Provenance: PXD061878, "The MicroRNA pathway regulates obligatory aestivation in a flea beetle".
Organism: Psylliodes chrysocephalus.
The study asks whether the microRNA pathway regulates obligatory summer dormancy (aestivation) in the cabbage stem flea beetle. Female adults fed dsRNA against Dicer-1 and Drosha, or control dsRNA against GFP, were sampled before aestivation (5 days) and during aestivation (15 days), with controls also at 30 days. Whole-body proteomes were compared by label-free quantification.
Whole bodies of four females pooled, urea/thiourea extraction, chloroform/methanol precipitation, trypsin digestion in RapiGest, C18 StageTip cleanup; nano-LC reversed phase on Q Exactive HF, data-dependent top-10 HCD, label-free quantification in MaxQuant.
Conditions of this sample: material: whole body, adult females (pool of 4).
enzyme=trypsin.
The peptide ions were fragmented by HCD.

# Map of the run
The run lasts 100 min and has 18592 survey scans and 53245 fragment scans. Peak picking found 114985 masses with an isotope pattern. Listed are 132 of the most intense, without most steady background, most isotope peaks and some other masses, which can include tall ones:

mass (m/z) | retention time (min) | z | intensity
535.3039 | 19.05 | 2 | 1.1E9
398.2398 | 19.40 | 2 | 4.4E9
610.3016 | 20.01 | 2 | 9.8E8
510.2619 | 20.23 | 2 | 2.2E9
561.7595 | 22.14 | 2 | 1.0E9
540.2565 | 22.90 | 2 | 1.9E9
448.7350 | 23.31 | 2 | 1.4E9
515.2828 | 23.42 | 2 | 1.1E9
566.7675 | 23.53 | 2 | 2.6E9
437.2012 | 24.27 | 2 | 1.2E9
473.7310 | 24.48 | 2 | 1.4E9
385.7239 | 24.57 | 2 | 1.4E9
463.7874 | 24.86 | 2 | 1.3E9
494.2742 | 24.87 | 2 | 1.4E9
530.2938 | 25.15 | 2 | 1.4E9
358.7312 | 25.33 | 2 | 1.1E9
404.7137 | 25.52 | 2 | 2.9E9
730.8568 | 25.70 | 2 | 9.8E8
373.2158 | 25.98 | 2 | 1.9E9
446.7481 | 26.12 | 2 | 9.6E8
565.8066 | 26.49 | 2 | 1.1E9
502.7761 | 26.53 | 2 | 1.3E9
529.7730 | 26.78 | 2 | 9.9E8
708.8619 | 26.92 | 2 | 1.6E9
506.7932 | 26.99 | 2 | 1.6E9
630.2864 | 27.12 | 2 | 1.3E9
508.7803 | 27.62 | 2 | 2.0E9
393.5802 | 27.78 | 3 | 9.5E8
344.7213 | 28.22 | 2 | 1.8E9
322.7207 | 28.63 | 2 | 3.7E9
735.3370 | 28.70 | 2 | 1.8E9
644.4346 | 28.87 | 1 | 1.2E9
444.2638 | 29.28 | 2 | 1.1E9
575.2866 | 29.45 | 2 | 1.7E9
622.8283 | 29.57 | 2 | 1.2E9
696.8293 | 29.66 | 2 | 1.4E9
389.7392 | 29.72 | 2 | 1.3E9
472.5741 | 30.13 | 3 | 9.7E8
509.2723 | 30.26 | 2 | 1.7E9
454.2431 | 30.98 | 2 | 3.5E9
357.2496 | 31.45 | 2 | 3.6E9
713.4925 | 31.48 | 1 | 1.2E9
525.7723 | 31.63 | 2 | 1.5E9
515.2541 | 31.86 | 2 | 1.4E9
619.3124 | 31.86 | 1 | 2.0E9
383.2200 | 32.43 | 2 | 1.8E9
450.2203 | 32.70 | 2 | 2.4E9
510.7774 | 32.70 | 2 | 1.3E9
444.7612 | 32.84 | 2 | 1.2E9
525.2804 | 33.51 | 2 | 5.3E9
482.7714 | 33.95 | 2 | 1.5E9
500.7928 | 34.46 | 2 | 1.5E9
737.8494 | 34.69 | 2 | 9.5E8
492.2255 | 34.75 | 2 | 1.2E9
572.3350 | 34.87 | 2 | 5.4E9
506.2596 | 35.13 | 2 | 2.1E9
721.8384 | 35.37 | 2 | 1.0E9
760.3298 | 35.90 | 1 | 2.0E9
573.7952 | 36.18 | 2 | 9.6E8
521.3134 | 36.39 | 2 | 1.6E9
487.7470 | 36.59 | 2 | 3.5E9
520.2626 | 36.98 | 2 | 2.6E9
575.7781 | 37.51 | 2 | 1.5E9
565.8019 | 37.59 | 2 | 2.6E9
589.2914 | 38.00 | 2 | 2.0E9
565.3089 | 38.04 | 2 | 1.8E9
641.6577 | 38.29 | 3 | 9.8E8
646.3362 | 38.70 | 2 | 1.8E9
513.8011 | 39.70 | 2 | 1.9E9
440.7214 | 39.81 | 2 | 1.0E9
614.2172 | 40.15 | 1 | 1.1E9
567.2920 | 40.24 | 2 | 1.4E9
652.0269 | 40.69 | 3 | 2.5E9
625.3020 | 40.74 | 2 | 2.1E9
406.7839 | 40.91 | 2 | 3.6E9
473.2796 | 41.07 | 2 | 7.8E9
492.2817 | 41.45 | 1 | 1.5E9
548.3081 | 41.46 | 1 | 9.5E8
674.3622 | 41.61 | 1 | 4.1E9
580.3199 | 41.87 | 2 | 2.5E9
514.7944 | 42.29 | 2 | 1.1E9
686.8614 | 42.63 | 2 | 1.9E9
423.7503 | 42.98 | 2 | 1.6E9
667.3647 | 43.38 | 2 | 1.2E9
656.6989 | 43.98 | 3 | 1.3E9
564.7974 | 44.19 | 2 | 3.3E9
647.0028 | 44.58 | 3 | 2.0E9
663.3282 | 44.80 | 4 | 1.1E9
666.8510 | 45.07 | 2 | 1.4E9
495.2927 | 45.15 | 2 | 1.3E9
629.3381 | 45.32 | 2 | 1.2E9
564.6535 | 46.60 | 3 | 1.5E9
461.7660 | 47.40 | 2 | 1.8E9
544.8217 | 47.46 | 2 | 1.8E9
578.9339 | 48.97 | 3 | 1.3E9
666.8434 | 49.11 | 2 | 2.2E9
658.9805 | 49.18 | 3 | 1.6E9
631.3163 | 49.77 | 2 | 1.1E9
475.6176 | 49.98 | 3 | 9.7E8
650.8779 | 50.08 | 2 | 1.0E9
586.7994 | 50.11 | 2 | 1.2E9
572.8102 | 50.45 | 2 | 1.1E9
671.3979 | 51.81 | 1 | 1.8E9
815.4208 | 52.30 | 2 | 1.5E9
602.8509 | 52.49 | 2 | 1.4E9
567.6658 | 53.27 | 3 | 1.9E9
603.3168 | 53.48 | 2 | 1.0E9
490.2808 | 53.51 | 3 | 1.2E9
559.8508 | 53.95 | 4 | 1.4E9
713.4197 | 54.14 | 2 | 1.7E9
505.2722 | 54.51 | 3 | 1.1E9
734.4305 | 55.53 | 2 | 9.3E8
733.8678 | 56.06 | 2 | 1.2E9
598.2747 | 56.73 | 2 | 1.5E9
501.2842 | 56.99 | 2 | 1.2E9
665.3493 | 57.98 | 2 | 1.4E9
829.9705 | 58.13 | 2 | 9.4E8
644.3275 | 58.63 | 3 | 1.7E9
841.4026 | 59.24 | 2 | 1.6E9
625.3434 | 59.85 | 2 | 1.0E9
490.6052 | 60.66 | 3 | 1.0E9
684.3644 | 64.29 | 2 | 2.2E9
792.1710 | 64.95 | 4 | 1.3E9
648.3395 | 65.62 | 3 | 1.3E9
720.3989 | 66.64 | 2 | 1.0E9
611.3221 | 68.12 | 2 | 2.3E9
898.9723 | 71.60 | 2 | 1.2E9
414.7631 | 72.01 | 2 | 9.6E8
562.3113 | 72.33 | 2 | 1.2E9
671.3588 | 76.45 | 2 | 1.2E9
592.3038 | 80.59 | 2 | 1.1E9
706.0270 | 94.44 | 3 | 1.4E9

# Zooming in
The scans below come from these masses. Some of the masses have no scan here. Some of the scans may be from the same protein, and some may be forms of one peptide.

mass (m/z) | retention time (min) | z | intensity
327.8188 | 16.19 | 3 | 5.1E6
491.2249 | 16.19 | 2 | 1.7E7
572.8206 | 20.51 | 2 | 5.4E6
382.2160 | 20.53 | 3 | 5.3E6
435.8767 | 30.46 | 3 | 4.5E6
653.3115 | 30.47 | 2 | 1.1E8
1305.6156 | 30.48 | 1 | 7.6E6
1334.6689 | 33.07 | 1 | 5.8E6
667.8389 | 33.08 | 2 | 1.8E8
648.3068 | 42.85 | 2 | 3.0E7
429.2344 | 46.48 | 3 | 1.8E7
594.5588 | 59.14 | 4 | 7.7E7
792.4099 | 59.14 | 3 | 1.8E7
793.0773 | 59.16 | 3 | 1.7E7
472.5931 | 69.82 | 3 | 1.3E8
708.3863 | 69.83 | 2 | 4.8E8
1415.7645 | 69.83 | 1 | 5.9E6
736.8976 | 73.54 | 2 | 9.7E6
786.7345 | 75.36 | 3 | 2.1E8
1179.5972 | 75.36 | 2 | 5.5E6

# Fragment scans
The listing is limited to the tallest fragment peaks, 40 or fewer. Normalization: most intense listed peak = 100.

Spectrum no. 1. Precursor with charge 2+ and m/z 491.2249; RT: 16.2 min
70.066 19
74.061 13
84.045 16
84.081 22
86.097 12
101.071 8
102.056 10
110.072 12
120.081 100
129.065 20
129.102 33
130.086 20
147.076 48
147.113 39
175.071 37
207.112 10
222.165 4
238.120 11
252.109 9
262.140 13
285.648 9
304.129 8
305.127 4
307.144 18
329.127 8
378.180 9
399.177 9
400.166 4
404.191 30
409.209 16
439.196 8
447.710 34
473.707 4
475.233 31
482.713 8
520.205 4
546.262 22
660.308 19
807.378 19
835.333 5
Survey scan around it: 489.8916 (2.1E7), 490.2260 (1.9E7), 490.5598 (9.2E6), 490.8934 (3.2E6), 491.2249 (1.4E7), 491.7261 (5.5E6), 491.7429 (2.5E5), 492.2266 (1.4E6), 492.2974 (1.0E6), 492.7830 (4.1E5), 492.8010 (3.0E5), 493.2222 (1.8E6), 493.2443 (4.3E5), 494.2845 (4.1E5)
Ion assignments: Imm-F (120.081), a2 (147.076), y1 (147.113), b2 (175.071), y7 2+ (447.710), y1-H2O (129.102), y6 2+ (404.191), Imm-K-NH3 (84.081), y4 (546.262), y1-NH3 (130.086), y5 (660.308), y6 (807.378), y3 (409.209), y2 (262.140), Imm-H (110.072), internal FNH (399.177), internal NH (252.109), b3-H2O (304.129), parent-NH3 2+ (482.713), y7-NH3 2+ (439.196), b7 (835.333)
Proposed peptides:
1) SSFNHFDK, 99%
Protein: Alpha-actinin, sarcomeric (PSYICH_LOCUS5733, A0A9P0CRR4)

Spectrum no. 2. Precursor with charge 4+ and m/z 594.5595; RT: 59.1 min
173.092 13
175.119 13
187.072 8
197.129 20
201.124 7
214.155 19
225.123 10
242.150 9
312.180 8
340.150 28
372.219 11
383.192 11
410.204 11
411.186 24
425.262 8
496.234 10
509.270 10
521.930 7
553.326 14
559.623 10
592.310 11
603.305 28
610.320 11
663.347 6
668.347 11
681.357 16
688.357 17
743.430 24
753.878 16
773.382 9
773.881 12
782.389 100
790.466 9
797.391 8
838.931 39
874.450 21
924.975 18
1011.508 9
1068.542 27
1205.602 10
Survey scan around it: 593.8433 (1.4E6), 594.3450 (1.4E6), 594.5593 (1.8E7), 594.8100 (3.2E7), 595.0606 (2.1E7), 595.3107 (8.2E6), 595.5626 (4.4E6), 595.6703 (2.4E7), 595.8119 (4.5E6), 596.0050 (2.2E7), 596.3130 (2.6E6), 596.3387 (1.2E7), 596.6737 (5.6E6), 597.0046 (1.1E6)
Ion assignments: y14 2+ (782.389), y15 2+ (838.931), y10 2+ (603.305), b3-NH3 (340.150), y9 (1068.542), b4-NH3 (411.186), y16 2+ (874.450), a2 (214.155), y17 2+ (924.975), y12 2+ (688.357), b7-H2O (681.357), y13 2+ (753.878), y4 (553.326), internal TA (173.092), y1 (175.119), y14-NH3 2+ (773.881), b6-H2O (610.320), y5 (668.347), b4-H2O (410.204), y10 (1205.602), b2-NH3 (225.123), b5-H2O (509.270), y15 3+ (559.623), y14-H2O 2+ (773.382), b2 (242.150), y2 (312.180), internal DA (187.072), y6 (797.391), y3 (425.262), internal VT (201.124), y14 3+ (521.930)
Proposed peptides:
1) QLDAVTAIGMGLHGTLEDQLHR, 99%
Protein: Alpha-actinin, sarcomeric (PSYICH_LOCUS5733, A0A9P0CRR4)

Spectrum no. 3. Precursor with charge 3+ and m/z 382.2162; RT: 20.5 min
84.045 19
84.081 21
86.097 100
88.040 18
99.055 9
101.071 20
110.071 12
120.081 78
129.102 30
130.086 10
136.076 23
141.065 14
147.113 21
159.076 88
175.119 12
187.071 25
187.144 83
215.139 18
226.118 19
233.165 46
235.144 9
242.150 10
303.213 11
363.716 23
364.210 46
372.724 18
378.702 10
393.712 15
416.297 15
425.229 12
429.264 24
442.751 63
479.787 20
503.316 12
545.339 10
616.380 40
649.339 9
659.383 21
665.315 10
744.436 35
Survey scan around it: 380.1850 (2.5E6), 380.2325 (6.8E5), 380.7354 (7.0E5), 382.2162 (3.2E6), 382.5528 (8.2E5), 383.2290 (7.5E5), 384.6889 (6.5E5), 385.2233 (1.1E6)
Ion assignments: Imm-L/I (86.097), a2 (159.076), internal TL-CO (187.144), y6-NH3 2+ (364.210), y5 (616.380), y6 (744.436), y1-H2O (129.102), b2 (187.071), y7 2+ (429.264), y6-H2O 2+ (363.716), Imm-K-NH3 (84.081), y1 (147.113), y8 2+ (479.787), Imm-Q (101.071), Imm-E-H2O (84.045), a1 (88.040), internal TL (215.139), y6 2+ (372.724), y3 (416.297), y2 (303.213), y4 (545.339), y1-NH3 (130.086), internal LQ (242.150)
Proposed peptides:
1) DATLQAELRK, 99%
Protein: Alpha-actinin, sarcomeric (PSYICH_LOCUS5733, A0A9P0CRR4)

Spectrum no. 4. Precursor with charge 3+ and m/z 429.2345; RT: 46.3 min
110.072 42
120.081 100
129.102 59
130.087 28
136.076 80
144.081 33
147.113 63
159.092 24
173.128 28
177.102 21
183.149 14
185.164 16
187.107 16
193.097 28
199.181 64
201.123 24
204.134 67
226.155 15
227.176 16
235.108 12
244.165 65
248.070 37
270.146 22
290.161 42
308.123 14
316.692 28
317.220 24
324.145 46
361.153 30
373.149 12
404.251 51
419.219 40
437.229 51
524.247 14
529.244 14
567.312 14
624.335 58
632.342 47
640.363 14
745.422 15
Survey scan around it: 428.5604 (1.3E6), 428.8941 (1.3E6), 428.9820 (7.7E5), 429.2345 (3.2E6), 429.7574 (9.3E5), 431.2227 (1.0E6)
Ion assignments: Imm-Y (136.076), y2 (204.134), y1 (147.113), y1-H2O (129.102), y6 (624.335), y4 (404.251), b2 (248.070), b3 (361.153), y1-NH3 (130.087), y3 (317.220), y2-NH3 (187.107), y5 (567.312), b5-H2O (529.244), internal GYS (308.123)
Proposed peptides:
1) SC(+57.02)LVSLGYSIGK at M+2, 90%
Protein: Alpha-actinin, sarcomeric (PSYICH_LOCUS5733, A0A9P0CRR4)

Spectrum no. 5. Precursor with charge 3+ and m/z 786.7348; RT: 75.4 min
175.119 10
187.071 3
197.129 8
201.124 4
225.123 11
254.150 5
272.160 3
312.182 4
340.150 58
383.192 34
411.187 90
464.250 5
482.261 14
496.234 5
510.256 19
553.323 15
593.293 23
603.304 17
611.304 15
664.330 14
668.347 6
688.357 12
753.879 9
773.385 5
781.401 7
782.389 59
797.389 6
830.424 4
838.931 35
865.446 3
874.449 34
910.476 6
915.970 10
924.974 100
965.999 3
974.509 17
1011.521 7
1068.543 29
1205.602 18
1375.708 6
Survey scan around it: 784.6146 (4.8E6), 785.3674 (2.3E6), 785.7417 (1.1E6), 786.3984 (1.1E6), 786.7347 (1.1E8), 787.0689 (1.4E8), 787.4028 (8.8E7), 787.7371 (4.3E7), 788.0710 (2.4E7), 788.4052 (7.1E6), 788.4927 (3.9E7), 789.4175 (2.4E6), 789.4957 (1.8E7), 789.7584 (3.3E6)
Against scan 2, the neutral mass is about 17.03 Da lighter. Recurring here: scan 2's y10, y10 2+, y12 2+, y13 2+, y14 2+, y15 2+, y16 2+ and y17 2+. Shifted by that mass: scan 2's b2 to 225.123.
Ion assignments: y17 2+ (924.974), b4 (411.187), y14 2+ (782.389), b3 (340.150), y15 2+ (838.931), a4 (383.192), y16 2+ (874.449), y9 (1068.543), b6-H2O (593.293), b5 (510.256), y10 (1205.602), y10 2+ (603.304), y18 2+ (974.509), y4 (553.323), b6 (611.304), a5 (482.261), b7-H2O (664.330), y12 2+ (688.357), b2 (225.123), y1 (175.119), y17-H2O 2+ (915.970), y13 2+ (753.879), a2 (197.129), y8 (1011.521), b16 2+ (781.401), y7 (910.476), y12 (1375.708), y5 (668.347), y6 (797.389), y14-H2O 2+ (773.385), internal AVT-H2O (254.150), internal VT (201.124), y15-NH3 2+ (830.424), internal DA (187.071), y18-NH3 2+ (965.999), internal AVT (272.160), y16-H2O 2+ (865.446)
Proposed peptides:
1) (-17.03)-QLDAVTAIGMGLHGTLEDQLHR, 99%
Protein: Alpha-actinin, sarcomeric (PSYICH_LOCUS5733, A0A9P0CRR4)

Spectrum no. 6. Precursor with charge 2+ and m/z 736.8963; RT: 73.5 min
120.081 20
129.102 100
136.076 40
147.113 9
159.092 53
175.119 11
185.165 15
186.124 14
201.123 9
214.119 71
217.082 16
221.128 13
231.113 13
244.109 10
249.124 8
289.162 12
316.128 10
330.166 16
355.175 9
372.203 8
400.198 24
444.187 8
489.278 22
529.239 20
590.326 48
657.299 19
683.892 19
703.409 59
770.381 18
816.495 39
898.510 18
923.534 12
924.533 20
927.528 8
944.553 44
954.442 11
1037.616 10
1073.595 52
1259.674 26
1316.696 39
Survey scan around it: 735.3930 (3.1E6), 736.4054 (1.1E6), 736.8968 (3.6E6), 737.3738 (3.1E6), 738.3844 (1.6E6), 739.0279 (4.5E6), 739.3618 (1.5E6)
Ion assignments: a1 (129.102), b2 (214.119), y6 (703.409), Imm-W (159.092), y9 (1073.595), y5 (590.326), y8 (944.553), y7 (816.495), y11 (1316.696), y10 (1259.674), b3 (400.198), y4 (489.278), b4 (529.239), b5 (657.299), b6 (770.381), a2 (186.124), y2 (289.162), y1 (175.119), internal WE (316.128), internal GW (244.109), internal SI (201.123), y8-NH3 (927.528), a3 (372.203), internal WEQ (444.187)
Proposed peptides:
1) (+57.02)-VGWEQLLTSINR, 90%
Protein: Alpha-actinin, sarcomeric (PSYICH_LOCUS5733, A0A9P0CRR4)

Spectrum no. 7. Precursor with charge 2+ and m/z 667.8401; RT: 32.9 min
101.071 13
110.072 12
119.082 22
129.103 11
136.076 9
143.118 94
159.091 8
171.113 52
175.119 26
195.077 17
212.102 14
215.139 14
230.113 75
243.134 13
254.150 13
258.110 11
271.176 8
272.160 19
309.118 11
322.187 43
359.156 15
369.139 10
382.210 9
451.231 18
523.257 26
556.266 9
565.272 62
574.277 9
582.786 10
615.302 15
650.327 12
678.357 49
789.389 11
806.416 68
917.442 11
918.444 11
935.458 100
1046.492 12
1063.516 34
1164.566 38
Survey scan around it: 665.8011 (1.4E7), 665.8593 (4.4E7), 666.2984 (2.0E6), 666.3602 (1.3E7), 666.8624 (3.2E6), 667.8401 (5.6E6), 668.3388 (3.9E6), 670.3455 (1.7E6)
Ion assignments: y7 (935.458), a2 (143.118), internal TQ (230.113), y6 (806.416), y4 (565.272), b2 (171.113), y5 (678.357), y2 (322.187), y9 (1164.566), y8 (1063.516), y8-H2O 2+ (523.257), y1 (175.119), b3 (272.160), y3 (451.231), internal TQE (359.156), internal TQ-H2O (212.102), internal IT (215.139), b3-H2O (254.150), Imm-Q (101.071), y8-NH3 (1046.492), internal QE (258.110), y7-H2O iso1 (918.444), y6-NH3 (789.389), y7-H2O (917.442), y9 2+ (582.786), b4-H2O (382.210), y9-NH3 2+ (574.277)
Proposed peptides:
1) GITQEQLNEFR, 99%
Protein: Alpha-actinin, sarcomeric (PSYICH_LOCUS5733, A0A9P0CRR4)

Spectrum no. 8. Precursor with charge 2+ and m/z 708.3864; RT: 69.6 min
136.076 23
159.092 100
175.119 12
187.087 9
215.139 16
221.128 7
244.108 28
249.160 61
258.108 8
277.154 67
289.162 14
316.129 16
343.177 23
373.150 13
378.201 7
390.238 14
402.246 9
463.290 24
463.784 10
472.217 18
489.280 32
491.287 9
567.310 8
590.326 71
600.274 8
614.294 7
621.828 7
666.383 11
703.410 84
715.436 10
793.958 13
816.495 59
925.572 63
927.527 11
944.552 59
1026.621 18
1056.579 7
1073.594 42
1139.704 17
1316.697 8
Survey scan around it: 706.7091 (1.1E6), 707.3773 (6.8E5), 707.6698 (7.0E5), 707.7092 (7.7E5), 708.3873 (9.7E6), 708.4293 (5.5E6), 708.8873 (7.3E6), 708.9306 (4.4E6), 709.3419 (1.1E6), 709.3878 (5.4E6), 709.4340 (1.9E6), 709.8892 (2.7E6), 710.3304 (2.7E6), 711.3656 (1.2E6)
Relative to scan 6, this peptide measures about 57.02 Da lighter. Shared peaks include scan 6's y2, y4, y5, y6, y7, y8, y9 and y11. Shifted by that mass: scan 6's b3 to 343.177, b4 to 472.217, b5 to 600.274.
Ion assignments: Imm-W (159.092), y6 (703.410), y5 (590.326), y8 (944.552), y7 (816.495), y9 (1073.594), y4 (489.280), internal GW (244.108), b3 (343.177), b4 (472.217), internal WE (316.129), internal LT (215.139), y2 (289.162), internal GWE (373.150), y1 (175.119), y8-NH3 (927.527), y3 (402.246), internal EQ (258.108), y11 (1316.697), b5 (600.274), y10-NH3 2+ (621.828)
Proposed peptides:
1) VGWEQLLTSINR, 99%
Protein: Alpha-actinin, sarcomeric (PSYICH_LOCUS5733, A0A9P0CRR4)
Looks chimeric with: LYLTPIVEQVIK (2+, m/z 708.43): b2 (277.154), b3 (390.238), b4 (491.287), y6 (715.436), y8 (925.572), y9 (1026.621), y10 (1139.704)

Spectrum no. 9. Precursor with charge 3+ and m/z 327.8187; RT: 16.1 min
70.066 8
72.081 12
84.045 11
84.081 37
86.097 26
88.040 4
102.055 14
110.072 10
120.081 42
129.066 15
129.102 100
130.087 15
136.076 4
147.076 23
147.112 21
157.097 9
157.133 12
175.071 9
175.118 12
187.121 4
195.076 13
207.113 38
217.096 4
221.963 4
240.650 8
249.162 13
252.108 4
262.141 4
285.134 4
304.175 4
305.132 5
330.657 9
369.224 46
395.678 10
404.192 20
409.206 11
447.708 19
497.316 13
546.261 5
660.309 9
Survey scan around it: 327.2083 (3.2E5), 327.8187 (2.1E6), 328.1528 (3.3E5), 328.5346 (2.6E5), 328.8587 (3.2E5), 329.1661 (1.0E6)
The same neutral mass as scan 1, in a different charge state and at about the same time. The peaks in common include that scan's b2, y1, y2, y3, y4, y5, y6 2+ and y7 2+.
Ion assignments: y1-H2O (129.102), Imm-F (120.081), Imm-K-NH3 (84.081), a2 (147.076), y1 (147.112), y6 2+ (404.192), y7 2+ (447.708), y1-NH3 (130.087), y3 (409.206), y6-NH3 2+ (395.678), Imm-H (110.072), y5 2+ (330.657), b2 (175.071), y5 (660.309), y4 (546.261), y2 (262.141), Imm-D (88.040)
Proposed peptides:
1) SSFNHFDK, 99%
Protein: Alpha-actinin, sarcomeric (PSYICH_LOCUS5733, A0A9P0CRR4)

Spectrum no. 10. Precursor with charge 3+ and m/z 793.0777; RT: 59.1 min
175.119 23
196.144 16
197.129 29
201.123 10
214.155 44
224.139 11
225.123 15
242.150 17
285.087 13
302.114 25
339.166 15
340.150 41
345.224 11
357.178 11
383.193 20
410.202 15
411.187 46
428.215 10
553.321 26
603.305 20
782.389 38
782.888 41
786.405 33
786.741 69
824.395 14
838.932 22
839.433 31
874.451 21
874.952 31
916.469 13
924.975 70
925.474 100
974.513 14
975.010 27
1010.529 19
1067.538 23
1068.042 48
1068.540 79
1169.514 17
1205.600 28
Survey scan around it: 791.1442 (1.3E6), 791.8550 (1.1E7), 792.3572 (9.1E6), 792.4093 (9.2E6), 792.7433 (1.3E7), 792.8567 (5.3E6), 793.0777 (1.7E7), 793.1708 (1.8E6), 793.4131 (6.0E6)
Ion assignments: y17 2+ iso1 (925.474), y9 (1068.540), y17 2+ (924.975), parent-NH3 3+ (786.741), y20 2+ iso1 (1068.042), b4-NH3 (411.187), a2 (214.155), b3-NH3 (340.150), y14 2+ iso1 (782.888), y14 2+ (782.389), parent-H2O 3+ (786.405), y15 2+ iso1 (839.433), y16 2+ iso1 (874.952), y10 (1205.600), y18 2+ iso1 (975.010), y4 (553.321), y20 2+ (1067.538), y1 (175.119), y15 2+ (838.932), y16 2+ (874.451), y10 2+ (603.305), b2 (242.150), b2-NH3 (225.123), b3-H2O (339.166), b4-H2O (410.202), y18 2+ (974.513), y17-NH3 2+ (916.469), b2-H2O (224.139), b3 (357.178), internal VT (201.123), b4 (428.215)
Proposed peptides:
1) QLDAVTAIGMGLHGTLEDQLHR at M+2, 99%
Protein: Alpha-actinin, sarcomeric (PSYICH_LOCUS5733, A0A9P0CRR4)

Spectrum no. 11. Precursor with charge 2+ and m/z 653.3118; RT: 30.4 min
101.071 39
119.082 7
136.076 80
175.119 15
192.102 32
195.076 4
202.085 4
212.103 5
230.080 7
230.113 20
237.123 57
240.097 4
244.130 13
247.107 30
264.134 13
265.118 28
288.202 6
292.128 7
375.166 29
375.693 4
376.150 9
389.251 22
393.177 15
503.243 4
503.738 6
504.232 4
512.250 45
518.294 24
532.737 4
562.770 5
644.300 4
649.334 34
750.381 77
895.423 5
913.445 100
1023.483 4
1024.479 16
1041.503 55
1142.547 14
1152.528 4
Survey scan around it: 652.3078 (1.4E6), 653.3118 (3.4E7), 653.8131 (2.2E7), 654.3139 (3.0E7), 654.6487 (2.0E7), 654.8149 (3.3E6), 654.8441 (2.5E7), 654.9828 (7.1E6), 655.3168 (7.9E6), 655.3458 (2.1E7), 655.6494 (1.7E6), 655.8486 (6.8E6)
Ion assignments: y7 (913.445), Imm-Y (136.076), y6 (750.381), a2 (237.123), y8 (1041.503), y8-H2O 2+ (512.250), Imm-Q (101.071), y5 (649.334), b2-H2O (247.107), b3-H2O (375.166), b2 (265.118), y4 (518.294), y3 (389.251), internal TQ (230.113), y8-NH3 (1024.479), b3 (393.177), y1 (175.119), y9 (1142.547), internal QY-CO (264.134), b3-NH3 (376.150), internal QY (292.128), y2 (288.202), internal TQ-H2O (212.103), y9-H2O 2+ (562.770), y8-H2O (1023.483), y6 2+ (375.693), parent-H2O 2+ (644.300)
Proposed peptides:
1) YTQYTMETLR, 99%
Protein: Alpha-actinin, sarcomeric (PSYICH_LOCUS5733, A0A9P0CRR4)

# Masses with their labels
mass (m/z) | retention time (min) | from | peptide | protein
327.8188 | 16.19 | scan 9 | SSFNHFDK | Alpha-actinin, sarcomeric (A0A9P0CRR4)
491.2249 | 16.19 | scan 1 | SSFNHFDK | Alpha-actinin, sarcomeric (A0A9P0CRR4)
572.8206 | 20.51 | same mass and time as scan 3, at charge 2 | DATLQAELRK | Alpha-actinin, sarcomeric (A0A9P0CRR4)
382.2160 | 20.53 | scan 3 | DATLQAELRK | Alpha-actinin, sarcomeric (A0A9P0CRR4)
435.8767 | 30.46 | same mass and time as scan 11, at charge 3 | YTQYTMETLR | Alpha-actinin, sarcomeric (A0A9P0CRR4)
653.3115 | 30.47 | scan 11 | YTQYTMETLR | Alpha-actinin, sarcomeric (A0A9P0CRR4)
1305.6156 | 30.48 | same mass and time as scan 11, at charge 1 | YTQYTMETLR | Alpha-actinin, sarcomeric (A0A9P0CRR4)
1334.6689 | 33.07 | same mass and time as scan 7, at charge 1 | GITQEQLNEFR | Alpha-actinin, sarcomeric (A0A9P0CRR4)
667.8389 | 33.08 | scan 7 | GITQEQLNEFR | Alpha-actinin, sarcomeric (A0A9P0CRR4)
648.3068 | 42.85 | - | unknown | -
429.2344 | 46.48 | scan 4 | SC(+57.02)LVSLGYSIGK at M+2 | Alpha-actinin, sarcomeric (A0A9P0CRR4)
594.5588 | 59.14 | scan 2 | QLDAVTAIGMGLHGTLEDQLHR | Alpha-actinin, sarcomeric (A0A9P0CRR4)
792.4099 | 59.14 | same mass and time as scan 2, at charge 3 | QLDAVTAIGMGLHGTLEDQLHR | Alpha-actinin, sarcomeric (A0A9P0CRR4)
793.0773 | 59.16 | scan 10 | QLDAVTAIGMGLHGTLEDQLHR at M+2 | Alpha-actinin, sarcomeric (A0A9P0CRR4)
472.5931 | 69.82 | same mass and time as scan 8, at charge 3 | VGWEQLLTSINR | Alpha-actinin, sarcomeric (A0A9P0CRR4)
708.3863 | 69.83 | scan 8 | VGWEQLLTSINR | Alpha-actinin, sarcomeric (A0A9P0CRR4)
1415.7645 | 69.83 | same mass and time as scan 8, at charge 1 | VGWEQLLTSINR | Alpha-actinin, sarcomeric (A0A9P0CRR4)
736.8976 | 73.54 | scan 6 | (+57.02)-VGWEQLLTSINR | Alpha-actinin, sarcomeric (A0A9P0CRR4)
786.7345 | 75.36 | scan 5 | (-17.03)-QLDAVTAIGMGLHGTLEDQLHR | Alpha-actinin, sarcomeric (A0A9P0CRR4)
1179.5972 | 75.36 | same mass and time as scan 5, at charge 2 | (-17.03)-QLDAVTAIGMGLHGTLEDQLHR | Alpha-actinin, sarcomeric (A0A9P0CRR4)

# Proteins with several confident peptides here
- Scans 1, 2, 3, 4, 5, 6, 7, 8, 9, 10 and 11: 7 peptides of Alpha-actinin, sarcomeric (PSYICH_LOCUS5733, A0A9P0CRR4). These scans cover residues 662-671, 696-717, 752-773, 789-807 and 820-831 of its 939 residues.